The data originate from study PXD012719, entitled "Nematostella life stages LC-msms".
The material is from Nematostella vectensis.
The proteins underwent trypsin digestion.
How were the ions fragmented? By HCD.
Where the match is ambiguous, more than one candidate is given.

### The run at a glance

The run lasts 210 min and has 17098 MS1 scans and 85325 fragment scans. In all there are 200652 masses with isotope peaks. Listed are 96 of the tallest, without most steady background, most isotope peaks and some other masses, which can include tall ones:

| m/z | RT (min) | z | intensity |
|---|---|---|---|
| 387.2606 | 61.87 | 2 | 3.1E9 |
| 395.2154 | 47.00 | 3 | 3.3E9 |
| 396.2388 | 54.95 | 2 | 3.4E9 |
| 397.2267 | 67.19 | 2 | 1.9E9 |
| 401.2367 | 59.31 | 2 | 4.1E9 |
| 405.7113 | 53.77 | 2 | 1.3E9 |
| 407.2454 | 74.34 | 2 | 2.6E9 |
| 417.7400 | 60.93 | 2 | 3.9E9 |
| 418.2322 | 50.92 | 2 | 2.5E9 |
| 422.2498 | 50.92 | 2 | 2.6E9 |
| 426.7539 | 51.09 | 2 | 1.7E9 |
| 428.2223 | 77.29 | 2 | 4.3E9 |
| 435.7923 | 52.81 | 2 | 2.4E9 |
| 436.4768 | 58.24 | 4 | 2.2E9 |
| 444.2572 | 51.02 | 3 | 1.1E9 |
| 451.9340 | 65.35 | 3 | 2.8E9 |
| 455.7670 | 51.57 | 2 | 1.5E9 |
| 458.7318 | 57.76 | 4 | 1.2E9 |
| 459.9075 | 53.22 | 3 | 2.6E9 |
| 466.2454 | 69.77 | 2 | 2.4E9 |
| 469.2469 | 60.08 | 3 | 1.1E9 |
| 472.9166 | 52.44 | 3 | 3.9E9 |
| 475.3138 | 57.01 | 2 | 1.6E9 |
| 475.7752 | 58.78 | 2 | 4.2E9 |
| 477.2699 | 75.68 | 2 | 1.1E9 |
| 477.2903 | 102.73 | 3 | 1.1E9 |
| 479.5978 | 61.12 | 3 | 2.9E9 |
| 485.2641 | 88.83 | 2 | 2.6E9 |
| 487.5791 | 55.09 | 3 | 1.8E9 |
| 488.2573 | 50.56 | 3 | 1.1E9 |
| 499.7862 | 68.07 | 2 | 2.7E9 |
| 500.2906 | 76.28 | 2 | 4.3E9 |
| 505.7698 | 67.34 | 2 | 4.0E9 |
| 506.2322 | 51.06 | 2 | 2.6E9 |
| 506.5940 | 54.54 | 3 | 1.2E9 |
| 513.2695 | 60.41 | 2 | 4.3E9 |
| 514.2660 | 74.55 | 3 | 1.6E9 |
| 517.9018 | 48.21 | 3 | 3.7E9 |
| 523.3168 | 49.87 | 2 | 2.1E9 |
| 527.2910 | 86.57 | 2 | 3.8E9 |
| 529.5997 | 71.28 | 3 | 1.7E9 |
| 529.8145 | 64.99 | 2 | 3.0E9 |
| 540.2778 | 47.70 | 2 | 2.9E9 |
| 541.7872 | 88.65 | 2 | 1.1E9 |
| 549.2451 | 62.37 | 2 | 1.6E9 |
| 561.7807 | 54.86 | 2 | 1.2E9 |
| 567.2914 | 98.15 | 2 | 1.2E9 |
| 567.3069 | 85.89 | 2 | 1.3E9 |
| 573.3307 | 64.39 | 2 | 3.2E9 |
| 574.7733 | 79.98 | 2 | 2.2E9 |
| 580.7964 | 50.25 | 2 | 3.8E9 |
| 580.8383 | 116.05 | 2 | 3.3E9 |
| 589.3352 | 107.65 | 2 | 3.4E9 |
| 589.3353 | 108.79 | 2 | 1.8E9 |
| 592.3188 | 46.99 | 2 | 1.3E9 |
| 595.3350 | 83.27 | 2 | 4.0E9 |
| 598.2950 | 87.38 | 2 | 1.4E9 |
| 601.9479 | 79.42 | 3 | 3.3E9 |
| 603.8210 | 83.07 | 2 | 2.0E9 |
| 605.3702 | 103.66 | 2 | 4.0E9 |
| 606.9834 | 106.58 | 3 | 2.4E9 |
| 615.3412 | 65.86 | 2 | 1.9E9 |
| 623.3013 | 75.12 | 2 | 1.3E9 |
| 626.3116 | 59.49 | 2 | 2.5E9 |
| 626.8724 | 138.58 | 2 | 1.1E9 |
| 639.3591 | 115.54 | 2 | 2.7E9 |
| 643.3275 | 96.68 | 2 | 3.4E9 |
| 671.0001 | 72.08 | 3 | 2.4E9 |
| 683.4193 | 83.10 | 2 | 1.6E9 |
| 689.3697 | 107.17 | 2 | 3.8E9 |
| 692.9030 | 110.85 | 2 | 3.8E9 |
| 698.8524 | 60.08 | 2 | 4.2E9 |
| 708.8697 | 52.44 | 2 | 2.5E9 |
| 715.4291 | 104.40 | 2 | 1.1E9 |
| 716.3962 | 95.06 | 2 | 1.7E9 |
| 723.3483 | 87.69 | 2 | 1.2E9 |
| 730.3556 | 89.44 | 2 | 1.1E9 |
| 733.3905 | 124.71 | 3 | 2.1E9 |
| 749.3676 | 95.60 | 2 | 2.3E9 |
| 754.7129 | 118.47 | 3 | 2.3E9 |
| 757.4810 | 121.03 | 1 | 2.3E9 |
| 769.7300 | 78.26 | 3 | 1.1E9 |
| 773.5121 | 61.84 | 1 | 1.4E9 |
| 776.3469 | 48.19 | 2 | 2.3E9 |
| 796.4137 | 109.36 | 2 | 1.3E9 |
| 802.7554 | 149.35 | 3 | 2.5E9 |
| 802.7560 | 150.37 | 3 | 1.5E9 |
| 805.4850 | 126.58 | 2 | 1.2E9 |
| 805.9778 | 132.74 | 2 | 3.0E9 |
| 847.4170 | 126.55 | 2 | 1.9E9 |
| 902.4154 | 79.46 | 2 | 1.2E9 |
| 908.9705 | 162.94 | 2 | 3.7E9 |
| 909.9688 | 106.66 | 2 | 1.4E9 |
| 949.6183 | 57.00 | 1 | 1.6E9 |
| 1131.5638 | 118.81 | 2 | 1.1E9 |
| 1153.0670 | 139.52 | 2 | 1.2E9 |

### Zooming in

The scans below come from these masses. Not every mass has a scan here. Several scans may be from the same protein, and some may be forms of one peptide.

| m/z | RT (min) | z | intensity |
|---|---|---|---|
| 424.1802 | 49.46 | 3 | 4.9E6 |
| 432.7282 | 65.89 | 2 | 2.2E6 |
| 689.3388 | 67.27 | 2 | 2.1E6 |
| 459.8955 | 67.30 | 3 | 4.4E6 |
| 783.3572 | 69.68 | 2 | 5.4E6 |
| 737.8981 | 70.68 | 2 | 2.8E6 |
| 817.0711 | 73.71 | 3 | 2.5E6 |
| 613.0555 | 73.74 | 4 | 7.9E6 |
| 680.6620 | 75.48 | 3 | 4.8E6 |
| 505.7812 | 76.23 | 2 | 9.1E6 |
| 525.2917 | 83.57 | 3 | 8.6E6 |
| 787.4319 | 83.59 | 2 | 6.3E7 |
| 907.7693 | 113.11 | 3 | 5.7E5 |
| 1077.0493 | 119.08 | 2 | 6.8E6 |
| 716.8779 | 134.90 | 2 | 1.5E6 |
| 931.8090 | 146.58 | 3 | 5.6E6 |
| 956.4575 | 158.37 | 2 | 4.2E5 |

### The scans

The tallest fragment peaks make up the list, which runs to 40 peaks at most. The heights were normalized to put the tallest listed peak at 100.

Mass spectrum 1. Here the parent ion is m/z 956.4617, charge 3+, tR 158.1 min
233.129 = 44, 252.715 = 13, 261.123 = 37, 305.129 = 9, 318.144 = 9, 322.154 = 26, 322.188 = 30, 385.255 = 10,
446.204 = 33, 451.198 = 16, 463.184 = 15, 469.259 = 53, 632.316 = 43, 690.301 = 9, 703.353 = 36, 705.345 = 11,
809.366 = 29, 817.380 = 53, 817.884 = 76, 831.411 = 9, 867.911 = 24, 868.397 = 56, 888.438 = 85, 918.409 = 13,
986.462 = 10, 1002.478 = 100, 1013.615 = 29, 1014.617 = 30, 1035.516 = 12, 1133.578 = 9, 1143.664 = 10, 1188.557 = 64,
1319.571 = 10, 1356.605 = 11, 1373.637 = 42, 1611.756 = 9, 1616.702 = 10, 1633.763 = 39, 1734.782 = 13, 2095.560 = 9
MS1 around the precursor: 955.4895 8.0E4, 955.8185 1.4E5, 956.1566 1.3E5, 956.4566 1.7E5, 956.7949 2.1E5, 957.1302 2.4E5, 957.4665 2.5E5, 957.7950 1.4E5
Proposed peptide: no confident match

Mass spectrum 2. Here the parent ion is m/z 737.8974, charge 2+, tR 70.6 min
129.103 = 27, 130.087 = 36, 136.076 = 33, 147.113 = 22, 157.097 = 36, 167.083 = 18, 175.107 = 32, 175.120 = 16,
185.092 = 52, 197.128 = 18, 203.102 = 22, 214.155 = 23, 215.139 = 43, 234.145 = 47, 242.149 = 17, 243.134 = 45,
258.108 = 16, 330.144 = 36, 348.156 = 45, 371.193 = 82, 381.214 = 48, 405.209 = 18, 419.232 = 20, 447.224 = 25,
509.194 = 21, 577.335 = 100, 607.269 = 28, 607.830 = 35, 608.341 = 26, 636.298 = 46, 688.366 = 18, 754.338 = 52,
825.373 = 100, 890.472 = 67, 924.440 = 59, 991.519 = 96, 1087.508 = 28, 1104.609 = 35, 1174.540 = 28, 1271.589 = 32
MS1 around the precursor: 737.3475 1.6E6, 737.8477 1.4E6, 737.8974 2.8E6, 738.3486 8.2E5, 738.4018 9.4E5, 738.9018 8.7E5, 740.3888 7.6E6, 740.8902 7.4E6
Proposed peptide: LEQLTGQQPVFSK
Assignment confidence: very strong, 99%
Source protein: Large ribosomal subunit protein uL5 (NEMVEDRAFT_v1g193684, A7SUJ1)
Annotated peaks:
129.103 = 27 "y_1-H2O+", 130.087 = 36 "y_1-NH3+", 136.076 = 33 "unassigned", 147.113 = 22 "y_1+", 157.097 = 36 "unassigned", 167.083 = 18 "unassigned", 175.107 = 32 "unassigned", 175.120 = 16 "unassigned",
185.092 = 52 "unassigned", 197.128 = 18 "int(PV)", 203.102 = 22 "unassigned", 214.155 = 23 "int(QL-CO)", 215.139 = 43 "a_2+", 234.145 = 47 "y_2+", 242.149 = 17 "int(QL)", 243.134 = 45 "b_2+",
258.108 = 16 "int(EQ)", 330.144 = 36 "unassigned", 348.156 = 45 "unassigned", 371.193 = 82 "b_3+", 381.214 = 48 "y_3+", 405.209 = 18 "unassigned", 419.232 = 20 "unassigned", 447.224 = 25 "unassigned",
509.194 = 21 "unassigned", 577.335 = 100 "y_5+", 607.269 = 28 "unassigned", 607.830 = 35 "y_11-H2O++", 608.341 = 26 "unassigned", 636.298 = 46 "unassigned", 688.366 = 18 "y_6-NH3+", 754.338 = 52 "unassigned",
825.373 = 100 "unassigned", 890.472 = 67 "y_8+", 924.440 = 59 "unassigned", 991.519 = 96 "y_9+", 1087.508 = 28 "unassigned", 1104.609 = 35 "y_10+", 1174.540 = 28 "unassigned", 1271.589 = 32 "unassigned"

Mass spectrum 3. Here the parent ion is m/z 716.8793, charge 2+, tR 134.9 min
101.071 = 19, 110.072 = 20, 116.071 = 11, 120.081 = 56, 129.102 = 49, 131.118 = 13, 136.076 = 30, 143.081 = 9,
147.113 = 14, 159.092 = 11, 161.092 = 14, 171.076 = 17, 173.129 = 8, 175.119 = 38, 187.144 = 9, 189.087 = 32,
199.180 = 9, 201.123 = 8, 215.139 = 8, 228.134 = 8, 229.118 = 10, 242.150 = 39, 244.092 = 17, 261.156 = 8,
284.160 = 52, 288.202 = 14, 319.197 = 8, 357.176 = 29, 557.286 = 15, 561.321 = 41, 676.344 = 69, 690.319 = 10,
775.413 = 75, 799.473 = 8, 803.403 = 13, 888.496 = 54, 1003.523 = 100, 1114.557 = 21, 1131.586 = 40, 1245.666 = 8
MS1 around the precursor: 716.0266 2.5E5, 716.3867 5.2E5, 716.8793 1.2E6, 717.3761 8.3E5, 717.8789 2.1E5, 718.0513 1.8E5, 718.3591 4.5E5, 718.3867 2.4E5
Proposed peptide: no reliable match

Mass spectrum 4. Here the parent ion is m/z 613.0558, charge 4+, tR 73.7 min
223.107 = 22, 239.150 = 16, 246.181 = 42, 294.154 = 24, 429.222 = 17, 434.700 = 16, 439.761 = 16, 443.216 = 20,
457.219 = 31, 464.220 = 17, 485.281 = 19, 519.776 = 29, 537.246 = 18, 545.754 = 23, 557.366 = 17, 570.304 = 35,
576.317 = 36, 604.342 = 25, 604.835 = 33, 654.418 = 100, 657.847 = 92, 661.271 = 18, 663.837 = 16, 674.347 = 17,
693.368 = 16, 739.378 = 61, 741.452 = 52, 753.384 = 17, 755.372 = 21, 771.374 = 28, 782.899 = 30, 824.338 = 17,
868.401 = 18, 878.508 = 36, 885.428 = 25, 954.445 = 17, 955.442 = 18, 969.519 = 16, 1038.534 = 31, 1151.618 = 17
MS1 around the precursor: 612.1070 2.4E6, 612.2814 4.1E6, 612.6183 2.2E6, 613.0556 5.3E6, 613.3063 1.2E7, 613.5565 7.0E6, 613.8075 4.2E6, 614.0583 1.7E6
Proposed peptide: YGVHISNNSYYLC[+57.0215]HSPPTIVK
Assignment confidence: very strong, 99%
Source protein: Phosphoglucomutase-2 (NEMVEDRAFT_v1g163252, A7RVP4)
Annotated peaks:
223.107 = 22 "unassigned", 239.150 = 16 "unassigned", 246.181 = 42 "y_2+", 294.154 = 24 "int(GVH)", 429.222 = 17 "a_4+", 434.700 = 16 "b_8-NH3++", 439.761 = 16 "y_8++", 443.216 = 20 "b_8++",
457.219 = 31 "b_4+", 464.220 = 17 "unassigned", 485.281 = 19 "unassigned", 519.776 = 29 "y_9++", 537.246 = 18 "unassigned", 545.754 = 23 "unassigned", 557.366 = 17 "y_5+", 570.304 = 35 "b_5+",
576.317 = 36 "y_10++", 604.342 = 25 "unassigned", 604.835 = 33 "unassigned", 654.418 = 100 "y_6+", 657.847 = 92 "y_11++", 661.271 = 18 "unassigned", 663.837 = 16 "unassigned", 674.347 = 17 "unassigned",
693.368 = 16 "unassigned", 739.378 = 61 "y_12++", 741.452 = 52 "y_7+", 753.384 = 17 "unassigned", 755.372 = 21 "unassigned", 771.374 = 28 "b_7+", 782.899 = 30 "y_13++", 824.338 = 17 "unassigned",
868.401 = 18 "b_8-NH3+", 878.508 = 36 "y_8+", 885.428 = 25 "b_8+", 954.445 = 17 "b_9-H2O+", 955.442 = 18 "b_9-H2O+ isotope", 969.519 = 16 "unassigned", 1038.534 = 31 "y_9+", 1151.618 = 17 "y_10+"

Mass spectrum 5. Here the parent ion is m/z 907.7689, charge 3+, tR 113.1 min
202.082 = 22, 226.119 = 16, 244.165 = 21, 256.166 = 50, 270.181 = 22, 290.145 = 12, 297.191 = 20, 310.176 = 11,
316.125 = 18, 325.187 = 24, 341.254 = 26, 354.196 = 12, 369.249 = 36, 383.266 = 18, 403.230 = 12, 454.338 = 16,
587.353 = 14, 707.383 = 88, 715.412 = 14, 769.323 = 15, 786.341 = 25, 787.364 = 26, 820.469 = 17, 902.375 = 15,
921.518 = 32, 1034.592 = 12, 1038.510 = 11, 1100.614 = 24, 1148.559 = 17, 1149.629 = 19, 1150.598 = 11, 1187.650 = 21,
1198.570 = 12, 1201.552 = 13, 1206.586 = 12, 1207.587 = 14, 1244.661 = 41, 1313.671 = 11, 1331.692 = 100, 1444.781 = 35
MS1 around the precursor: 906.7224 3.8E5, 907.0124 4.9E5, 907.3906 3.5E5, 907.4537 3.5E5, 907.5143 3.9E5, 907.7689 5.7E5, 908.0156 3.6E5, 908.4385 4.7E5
Proposed peptide: C[+39.9949]IKENSAPWETSWDLTLPQTHPK
Assignment confidence: very weak, 35%
Alternative assignments: other (moderate, 65%)
Source protein: Phosphoglucomutase-2 (NEMVEDRAFT_v1g163252, A7RVP4), if the peptide is right
Annotated peaks:
202.082 = 22 "unassigned", 226.119 = 16 "unassigned", 244.165 = 21 "y_2+", 256.166 = 50 "unassigned", 270.181 = 22 "unassigned", 290.145 = 12 "unassigned", 297.191 = 20 "unassigned", 310.176 = 11 "unassigned",
316.125 = 18 "unassigned", 325.187 = 24 "unassigned", 341.254 = 26 "unassigned", 354.196 = 12 "y_6++", 369.249 = 36 "unassigned", 383.266 = 18 "unassigned", 403.230 = 12 "unassigned", 454.338 = 16 "unassigned",
587.353 = 14 "unassigned", 707.383 = 88 "y_6+", 715.412 = 14 "unassigned", 769.323 = 15 "b_7-NH3+", 786.341 = 25 "b_7+", 787.364 = 26 "unassigned", 820.469 = 17 "y_7+", 902.375 = 15 "unassigned",
921.518 = 32 "y_8+", 1034.592 = 12 "y_9+", 1038.510 = 11 "y_18-H2O++", 1100.614 = 24 "unassigned", 1148.559 = 17 "unassigned", 1149.629 = 19 "y_10+", 1150.598 = 11 "unassigned", 1187.650 = 21 "unassigned",
1198.570 = 12 "unassigned", 1201.552 = 13 "unassigned", 1206.586 = 12 "unassigned", 1207.587 = 14 "unassigned", 1244.661 = 41 "unassigned", 1313.671 = 11 "unassigned", 1331.692 = 100 "unassigned", 1444.781 = 35 "unassigned"

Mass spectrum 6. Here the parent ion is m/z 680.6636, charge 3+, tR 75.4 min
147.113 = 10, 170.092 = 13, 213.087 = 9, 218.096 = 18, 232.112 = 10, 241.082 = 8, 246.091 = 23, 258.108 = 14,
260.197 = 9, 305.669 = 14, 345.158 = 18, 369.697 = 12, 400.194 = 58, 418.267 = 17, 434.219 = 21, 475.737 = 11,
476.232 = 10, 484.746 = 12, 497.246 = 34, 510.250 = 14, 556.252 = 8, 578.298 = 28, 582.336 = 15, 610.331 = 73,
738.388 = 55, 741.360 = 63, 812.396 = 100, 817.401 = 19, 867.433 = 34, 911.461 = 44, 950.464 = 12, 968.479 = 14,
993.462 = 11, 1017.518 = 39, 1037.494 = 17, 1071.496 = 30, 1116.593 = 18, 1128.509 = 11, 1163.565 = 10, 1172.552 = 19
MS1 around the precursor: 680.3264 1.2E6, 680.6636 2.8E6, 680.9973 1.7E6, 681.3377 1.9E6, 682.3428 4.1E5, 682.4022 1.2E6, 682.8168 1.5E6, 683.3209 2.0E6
Proposed peptide: RQDPLQETC[+57.0215]VAYC[+57.0215]SALK as its M+1 isotope
Assignment confidence: very strong, 99%
Source protein: Phosphoglucomutase-2 (NEMVEDRAFT_v1g163252, A7RVP4)
Annotated peaks:
147.113 = 10 "y_1+", 170.092 = 13 "unassigned", 213.087 = 9 "int(DP)", 218.096 = 18 "unassigned", 232.112 = 10 "unassigned", 241.082 = 8 "unassigned", 246.091 = 23 "unassigned", 258.108 = 14 "int(QE)",
260.197 = 9 "y_2+", 305.669 = 14 "b_5++", 345.158 = 18 "unassigned", 369.697 = 12 "b_6++", 400.194 = 58 "b_3+", 418.267 = 17 "y_4+", 434.219 = 21 "b_7++", 475.737 = 11 "b_8-H2O++",
476.232 = 10 "b_8-NH3++", 484.746 = 12 "b_8++", 497.246 = 34 "b_4+", 510.250 = 14 "unassigned", 556.252 = 8 "unassigned", 578.298 = 28 "y_5+", 582.336 = 15 "a_5+", 610.331 = 73 "b_5+",
738.388 = 55 "b_6+", 741.360 = 63 "y_6+", 812.396 = 100 "y_7+", 817.401 = 19 "unassigned", 867.433 = 34 "b_7+", 911.461 = 44 "y_8+", 950.464 = 12 "b_8-H2O+", 968.479 = 14 "b_8+",
993.462 = 11 "unassigned", 1017.518 = 39 "unassigned", 1037.494 = 17 "unassigned", 1071.496 = 30 "y_9+", 1116.593 = 18 "unassigned", 1128.509 = 11 "b_9+", 1163.565 = 10 "unassigned", 1172.552 = 19 "y_10+"

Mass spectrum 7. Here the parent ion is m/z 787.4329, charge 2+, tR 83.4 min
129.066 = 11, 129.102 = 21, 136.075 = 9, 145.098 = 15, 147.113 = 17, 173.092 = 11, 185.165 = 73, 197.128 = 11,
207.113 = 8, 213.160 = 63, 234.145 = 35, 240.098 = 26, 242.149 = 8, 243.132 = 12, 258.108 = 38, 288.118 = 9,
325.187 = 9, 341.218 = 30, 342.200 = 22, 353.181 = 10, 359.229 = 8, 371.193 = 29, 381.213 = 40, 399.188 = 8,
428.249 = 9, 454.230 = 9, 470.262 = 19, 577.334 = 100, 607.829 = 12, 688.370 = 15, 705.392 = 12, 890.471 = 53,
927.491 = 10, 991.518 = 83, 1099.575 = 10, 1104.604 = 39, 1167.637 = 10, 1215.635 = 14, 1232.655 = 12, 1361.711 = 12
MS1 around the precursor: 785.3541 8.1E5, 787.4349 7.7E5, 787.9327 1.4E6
Compared with scan 2, the neutral mass is about 99.07 Da heavier. Recurring here: that scan's y_1+, y_2+, y_3+, y_5+, y_8+, y_9+ and y_10+. Moved by the same mass: scan 2's b_2+ to 342.200 (b_3+ here), b_3+ to 470.262 (b_4+ here).
Proposed peptide: VLEQLTGQQPVFSK
Assignment confidence: very strong, 99%
Source protein: Large ribosomal subunit protein uL5 (NEMVEDRAFT_v1g193684, A7SUJ1)
Annotated peaks:
129.066 = 11 "unassigned", 129.102 = 21 "y_1-H2O+", 136.075 = 9 "unassigned", 145.098 = 15 "unassigned", 147.113 = 17 "y_1+", 173.092 = 11 "unassigned", 185.165 = 73 "a_2+", 197.128 = 11 "int(PV)",
207.113 = 8 "unassigned", 213.160 = 63 "b_2+", 234.145 = 35 "y_2+", 240.098 = 26 "int(EQ-H2O)", 242.149 = 8 "int(QL)", 243.132 = 12 "int(LE)", 258.108 = 38 "int(EQ)", 288.118 = 9 "unassigned",
325.187 = 9 "int(QPV)", 341.218 = 30 "unassigned", 342.200 = 22 "b_3+", 353.181 = 10 "int(LEQ-H2O)", 359.229 = 8 "unassigned", 371.193 = 29 "int(LEQ)", 381.213 = 40 "y_3+", 399.188 = 8 "unassigned",
428.249 = 9 "unassigned", 454.230 = 9 "unassigned", 470.262 = 19 "b_4+", 577.334 = 100 "y_5+", 607.829 = 12 "y_11-H2O++", 688.370 = 15 "y_6-NH3+", 705.392 = 12 "y_6+", 890.471 = 53 "y_8+",
927.491 = 10 "unassigned", 991.518 = 83 "y_9+", 1099.575 = 10 "unassigned", 1104.604 = 39 "y_10+", 1167.637 = 10 "unassigned", 1215.635 = 14 "y_11-NH3+", 1232.655 = 12 "y_11+", 1361.711 = 12 "y_12+"

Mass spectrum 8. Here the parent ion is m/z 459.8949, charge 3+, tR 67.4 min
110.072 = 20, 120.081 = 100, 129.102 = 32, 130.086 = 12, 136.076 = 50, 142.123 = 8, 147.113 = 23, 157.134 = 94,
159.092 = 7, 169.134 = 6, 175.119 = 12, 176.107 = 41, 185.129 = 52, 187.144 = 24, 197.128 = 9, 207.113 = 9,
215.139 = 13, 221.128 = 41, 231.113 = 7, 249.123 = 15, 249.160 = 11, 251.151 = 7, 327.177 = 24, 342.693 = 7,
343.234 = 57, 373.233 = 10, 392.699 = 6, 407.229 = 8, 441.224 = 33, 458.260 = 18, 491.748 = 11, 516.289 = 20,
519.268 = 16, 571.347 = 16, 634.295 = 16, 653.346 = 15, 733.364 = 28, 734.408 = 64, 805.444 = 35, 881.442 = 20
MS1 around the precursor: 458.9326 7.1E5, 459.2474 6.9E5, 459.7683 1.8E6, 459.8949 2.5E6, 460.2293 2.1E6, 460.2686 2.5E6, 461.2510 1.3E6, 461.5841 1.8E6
Proposed peptide: FTFTPMHGVGQR
Assignment confidence: very strong, 99%
Source protein: Phosphoglucomutase-2 (NEMVEDRAFT_v1g163252, A7RVP4)
Annotated peaks:
110.072 = 20 "Imm-H", 120.081 = 100 "Imm-F", 129.102 = 32 "unassigned", 130.086 = 12 "unassigned", 136.076 = 50 "unassigned", 142.123 = 8 "unassigned", 147.113 = 23 "unassigned", 157.134 = 94 "unassigned",
159.092 = 7 "unassigned", 169.134 = 6 "unassigned", 175.119 = 12 "y_1+", 176.107 = 41 "unassigned", 185.129 = 52 "unassigned", 187.144 = 24 "unassigned", 197.128 = 9 "unassigned", 207.113 = 9 "unassigned",
215.139 = 13 "unassigned", 221.128 = 41 "a_2+", 231.113 = 7 "b_2-H2O+", 249.123 = 15 "b_2+", 249.160 = 11 "unassigned", 251.151 = 7 "unassigned", 327.177 = 24 "y_6++", 342.693 = 7 "unassigned",
343.234 = 57 "unassigned", 373.233 = 10 "unassigned", 392.699 = 6 "y_7++", 407.229 = 8 "unassigned", 441.224 = 33 "y_8++", 458.260 = 18 "unassigned", 491.748 = 11 "y_9++", 516.289 = 20 "y_5+",
519.268 = 16 "unassigned", 571.347 = 16 "unassigned", 634.295 = 16 "unassigned", 653.346 = 15 "y_6+", 733.364 = 28 "unassigned", 734.408 = 64 "unassigned", 805.444 = 35 "unassigned", 881.442 = 20 "y_8+"

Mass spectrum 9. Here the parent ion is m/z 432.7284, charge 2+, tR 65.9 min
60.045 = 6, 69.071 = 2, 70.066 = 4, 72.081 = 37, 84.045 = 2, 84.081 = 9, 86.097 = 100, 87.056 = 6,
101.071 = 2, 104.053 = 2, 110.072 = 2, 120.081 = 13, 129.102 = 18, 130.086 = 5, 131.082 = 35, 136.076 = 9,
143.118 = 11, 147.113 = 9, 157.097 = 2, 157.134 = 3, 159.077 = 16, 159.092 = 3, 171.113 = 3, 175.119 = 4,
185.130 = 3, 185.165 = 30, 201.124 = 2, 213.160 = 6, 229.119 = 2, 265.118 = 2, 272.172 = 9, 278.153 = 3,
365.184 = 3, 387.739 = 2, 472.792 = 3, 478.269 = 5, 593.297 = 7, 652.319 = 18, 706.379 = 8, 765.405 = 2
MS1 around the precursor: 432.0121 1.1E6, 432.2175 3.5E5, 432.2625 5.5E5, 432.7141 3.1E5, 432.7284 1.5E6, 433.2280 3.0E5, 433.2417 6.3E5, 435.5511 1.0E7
Proposed peptide: SALDLSMK
Assignment confidence: very strong, 99%
Source protein: Phosphoglucomutase-2 (NEMVEDRAFT_v1g163252, A7RVP4)
Annotated peaks:
60.045 = 6 "a_1+", 69.071 = 2 "unassigned", 70.066 = 4 "unassigned", 72.081 = 37 "unassigned", 84.045 = 2 "unassigned", 84.081 = 9 "Imm-K-NH3", 86.097 = 100 "Imm-L/I", 87.056 = 6 "unassigned",
101.071 = 2 "unassigned", 104.053 = 2 "Imm-M", 110.072 = 2 "unassigned", 120.081 = 13 "unassigned", 129.102 = 18 "y_1-H2O+", 130.086 = 5 "y_1-NH3+", 131.082 = 35 "a_2+", 136.076 = 9 "unassigned",
143.118 = 11 "unassigned", 147.113 = 9 "y_1+", 157.097 = 2 "unassigned", 157.134 = 3 "int(AL-CO)", 159.077 = 16 "b_2+", 159.092 = 3 "unassigned", 171.113 = 3 "unassigned", 175.119 = 4 "unassigned",
185.130 = 3 "int(AL)", 185.165 = 30 "unassigned", 201.124 = 2 "int(LS)", 213.160 = 6 "unassigned", 229.119 = 2 "int(LD)", 265.118 = 2 "unassigned", 272.172 = 9 "unassigned", 278.153 = 3 "y_2+",
365.184 = 3 "y_3+", 387.739 = 2 "unassigned", 472.792 = 3 "unassigned", 478.269 = 5 "y_4+", 593.297 = 7 "y_5+", 652.319 = 18 "unassigned", 706.379 = 8 "y_6+", 765.405 = 2 "unassigned"

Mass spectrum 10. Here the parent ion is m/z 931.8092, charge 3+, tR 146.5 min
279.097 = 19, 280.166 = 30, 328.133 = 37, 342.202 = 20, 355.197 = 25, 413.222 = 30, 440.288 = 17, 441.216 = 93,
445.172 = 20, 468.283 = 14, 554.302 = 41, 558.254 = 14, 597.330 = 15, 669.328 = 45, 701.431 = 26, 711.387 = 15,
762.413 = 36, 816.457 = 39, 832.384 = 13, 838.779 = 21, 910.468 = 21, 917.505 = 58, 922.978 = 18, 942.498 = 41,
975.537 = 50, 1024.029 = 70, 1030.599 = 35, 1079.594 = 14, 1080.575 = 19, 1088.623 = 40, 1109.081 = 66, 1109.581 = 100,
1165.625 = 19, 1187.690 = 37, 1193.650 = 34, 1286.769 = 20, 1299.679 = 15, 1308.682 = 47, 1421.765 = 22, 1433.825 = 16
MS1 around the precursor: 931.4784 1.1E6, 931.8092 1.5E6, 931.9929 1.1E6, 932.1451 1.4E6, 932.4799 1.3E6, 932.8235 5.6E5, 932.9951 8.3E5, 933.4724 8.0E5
Proposed peptide: YDPSIGIYGMDFFVVLGRPGFNISK as its M+1 isotope
Assignment confidence: very strong, 99%
Source protein: Large ribosomal subunit protein uL5 (NEMVEDRAFT_v1g193684, A7SUJ1)
Annotated peaks:
279.097 = 19 "b_2+", 280.166 = 30 "unassigned", 328.133 = 37 "unassigned", 342.202 = 20 "unassigned", 355.197 = 25 "int(PSIG)", 413.222 = 30 "unassigned", 440.288 = 17 "unassigned", 441.216 = 93 "unassigned",
445.172 = 20 "b_4-H2O+", 468.283 = 14 "int(PSIGI)", 554.302 = 41 "unassigned", 558.254 = 14 "b_5-H2O+", 597.330 = 15 "unassigned", 669.328 = 45 "unassigned", 701.431 = 26 "unassigned", 711.387 = 15 "unassigned",
762.413 = 36 "y_7+", 816.457 = 39 "unassigned", 832.384 = 13 "unassigned", 838.779 = 21 "y_23+++", 910.468 = 21 "unassigned", 917.505 = 58 "unassigned", 922.978 = 18 "unassigned", 942.498 = 41 "y_17++",
975.537 = 50 "y_9+", 1024.029 = 70 "y_18++", 1030.599 = 35 "unassigned", 1079.594 = 14 "unassigned", 1080.575 = 19 "y_19++", 1088.623 = 40 "y_10+", 1109.081 = 66 "y_20++", 1109.581 = 100 "y_20++ isotope",
1165.625 = 19 "y_21++", 1187.690 = 37 "y_11+", 1193.650 = 34 "unassigned", 1286.769 = 20 "y_12+", 1299.679 = 15 "unassigned", 1308.682 = 47 "unassigned", 1421.765 = 22 "unassigned", 1433.825 = 16 "y_13+"

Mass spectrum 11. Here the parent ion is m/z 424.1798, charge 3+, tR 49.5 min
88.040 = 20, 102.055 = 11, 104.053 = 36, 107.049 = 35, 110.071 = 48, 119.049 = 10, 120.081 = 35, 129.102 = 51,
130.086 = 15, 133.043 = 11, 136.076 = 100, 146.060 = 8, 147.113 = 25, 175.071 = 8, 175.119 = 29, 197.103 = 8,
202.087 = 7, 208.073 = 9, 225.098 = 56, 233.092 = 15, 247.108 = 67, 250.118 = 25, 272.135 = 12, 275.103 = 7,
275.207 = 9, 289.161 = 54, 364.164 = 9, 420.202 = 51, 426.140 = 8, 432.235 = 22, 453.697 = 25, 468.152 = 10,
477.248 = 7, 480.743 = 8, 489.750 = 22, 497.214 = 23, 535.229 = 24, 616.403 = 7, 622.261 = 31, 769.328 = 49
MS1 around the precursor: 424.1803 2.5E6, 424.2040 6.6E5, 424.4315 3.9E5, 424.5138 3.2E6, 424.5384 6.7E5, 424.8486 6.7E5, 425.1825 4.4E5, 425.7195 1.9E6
Proposed peptide: NYSHFSDMNR
Assignment confidence: very strong, 99%
Source protein: Phosphoglucomutase-2 (NEMVEDRAFT_v1g163252, A7RVP4)
Annotated peaks:
88.040 = 20 "Imm-D", 102.055 = 11 "unassigned", 104.053 = 36 "Imm-M", 107.049 = 35 "unassigned", 110.071 = 48 "Imm-H", 119.049 = 10 "unassigned", 120.081 = 35 "Imm-F", 129.102 = 51 "unassigned",
130.086 = 15 "unassigned", 133.043 = 11 "unassigned", 136.076 = 100 "Imm-Y", 146.060 = 8 "unassigned", 147.113 = 25 "unassigned", 175.071 = 8 "unassigned", 175.119 = 29 "y_1+", 197.103 = 8 "int(SH-CO)",
202.087 = 7 "unassigned", 208.073 = 9 "unassigned", 225.098 = 56 "int(SH)", 233.092 = 15 "unassigned", 247.108 = 67 "unassigned", 250.118 = 25 "a_2+", 272.135 = 12 "y_2-NH3+", 275.103 = 7 "unassigned",
275.207 = 9 "unassigned", 289.161 = 54 "y_2+", 364.164 = 9 "unassigned", 420.202 = 51 "y_3+", 426.140 = 8 "unassigned", 432.235 = 22 "unassigned", 453.697 = 25 "y_7++", 468.152 = 10 "unassigned",
477.248 = 7 "unassigned", 480.743 = 8 "unassigned", 489.750 = 22 "unassigned", 497.214 = 23 "y_8++", 535.229 = 24 "y_4+", 616.403 = 7 "unassigned", 622.261 = 31 "y_5+", 769.328 = 49 "y_6+"

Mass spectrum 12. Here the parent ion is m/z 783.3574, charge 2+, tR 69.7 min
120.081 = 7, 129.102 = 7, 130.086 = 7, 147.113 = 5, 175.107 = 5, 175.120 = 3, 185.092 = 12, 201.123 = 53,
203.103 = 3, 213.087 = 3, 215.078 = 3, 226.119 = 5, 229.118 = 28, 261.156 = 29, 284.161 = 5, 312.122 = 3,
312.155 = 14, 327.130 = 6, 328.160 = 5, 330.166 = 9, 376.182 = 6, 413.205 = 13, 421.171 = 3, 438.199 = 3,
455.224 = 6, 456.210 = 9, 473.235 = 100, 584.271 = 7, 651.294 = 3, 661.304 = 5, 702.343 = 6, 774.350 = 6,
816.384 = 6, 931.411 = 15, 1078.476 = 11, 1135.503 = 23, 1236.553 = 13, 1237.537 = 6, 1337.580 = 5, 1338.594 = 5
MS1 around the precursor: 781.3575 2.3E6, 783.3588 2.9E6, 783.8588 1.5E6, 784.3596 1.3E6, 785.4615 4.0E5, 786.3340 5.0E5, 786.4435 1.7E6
Proposed peptide: DLTTGFDNTQPDNK
Assignment confidence: very strong, 99%
Source protein: Phosphoglucomutase-2 (NEMVEDRAFT_v1g163252, A7RVP4)
Annotated peaks:
120.081 = 7 "Imm-F", 129.102 = 7 "y_1-H2O+", 130.086 = 7 "y_1-NH3+", 147.113 = 5 "y_1+", 175.107 = 5 "int(TT-CO)", 175.120 = 3 "unassigned", 185.092 = 12 "int(PD-CO)", 201.123 = 53 "a_2+",
203.103 = 3 "int(TT)", 213.087 = 3 "int(PD)", 215.078 = 3 "unassigned", 226.119 = 5 "int(QP)", 229.118 = 28 "b_2+", 261.156 = 29 "y_2+", 284.161 = 5 "unassigned", 312.122 = 3 "unassigned",
312.155 = 14 "b_3-H2O+", 327.130 = 6 "int(PDN)", 328.160 = 5 "unassigned", 330.166 = 9 "b_3+", 376.182 = 6 "y_3+", 413.205 = 13 "b_4-H2O+", 421.171 = 3 "int(TGFD)", 438.199 = 3 "unassigned",
455.224 = 6 "y_4-H2O+", 456.210 = 9 "y_4-NH3+", 473.235 = 100 "y_4+", 584.271 = 7 "y_5-NH3+", 651.294 = 3 "unassigned", 661.304 = 5 "unassigned", 702.343 = 6 "y_6+", 774.350 = 6 "p-H2O++",
816.384 = 6 "y_7+", 931.411 = 15 "y_8+", 1078.476 = 11 "y_9+", 1135.503 = 23 "y_10+", 1236.553 = 13 "y_11+", 1237.537 = 6 "unassigned", 1337.580 = 5 "unassigned", 1338.594 = 5 "unassigned"

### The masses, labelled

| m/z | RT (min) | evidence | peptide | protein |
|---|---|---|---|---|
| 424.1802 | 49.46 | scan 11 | NYSHFSDMNR | Phosphoglucomutase-2 (A7RVP4) |
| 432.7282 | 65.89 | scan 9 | SALDLSMK | Phosphoglucomutase-2 (A7RVP4) |
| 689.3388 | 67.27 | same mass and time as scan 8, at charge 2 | FTFTPMHGVGQR | Phosphoglucomutase-2 (A7RVP4) |
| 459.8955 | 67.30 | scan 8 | FTFTPMHGVGQR | Phosphoglucomutase-2 (A7RVP4) |
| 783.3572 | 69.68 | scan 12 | DLTTGFDNTQPDNK | Phosphoglucomutase-2 (A7RVP4) |
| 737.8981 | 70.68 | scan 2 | LEQLTGQQPVFSK | Large ribosomal subunit protein uL5 (A7SUJ1) |
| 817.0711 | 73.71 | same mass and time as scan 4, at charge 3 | YGVHISNNSYYLC[+57.0215]HSPPTIVK | Phosphoglucomutase-2 (A7RVP4) |
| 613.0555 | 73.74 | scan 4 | YGVHISNNSYYLC[+57.0215]HSPPTIVK | Phosphoglucomutase-2 (A7RVP4) |
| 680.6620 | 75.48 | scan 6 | RQDPLQETC[+57.0215]VAYC[+57.0215]SALK as its M+1 isotope | Phosphoglucomutase-2 (A7RVP4) |
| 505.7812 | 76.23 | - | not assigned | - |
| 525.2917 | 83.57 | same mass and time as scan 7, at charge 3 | VLEQLTGQQPVFSK | Large ribosomal subunit protein uL5 (A7SUJ1) |
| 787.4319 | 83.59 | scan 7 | VLEQLTGQQPVFSK | Large ribosomal subunit protein uL5 (A7SUJ1) |
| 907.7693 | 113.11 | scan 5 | C[+39.9949]IKENSAPWETSWDLTLPQTHPK (only a guess) | Phosphoglucomutase-2 (A7RVP4), if the peptide is right |
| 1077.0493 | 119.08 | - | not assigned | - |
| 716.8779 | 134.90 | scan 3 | not assigned | - |
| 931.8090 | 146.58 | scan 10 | YDPSIGIYGMDFFVVLGRPGFNISK as its M+1 isotope | Large ribosomal subunit protein uL5 (A7SUJ1) |
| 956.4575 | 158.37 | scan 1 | not assigned | - |

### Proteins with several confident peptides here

- Scans 2, 7 and 10: 3 peptides of Large ribosomal subunit protein uL5 (NEMVEDRAFT_v1g193684, A7SUJ1). These scans cover residues 28-41 and 108-132 of its 166 residues.
- Scans 4, 6, 8, 9, 11 and 12: 6 peptides of Phosphoglucomutase-2 (NEMVEDRAFT_v1g163252, A7RVP4). These scans cover residues 214-240, 246-257, 297-304, 468-488 and 515-528 of its 612 residues. Scan 5 may belong here too.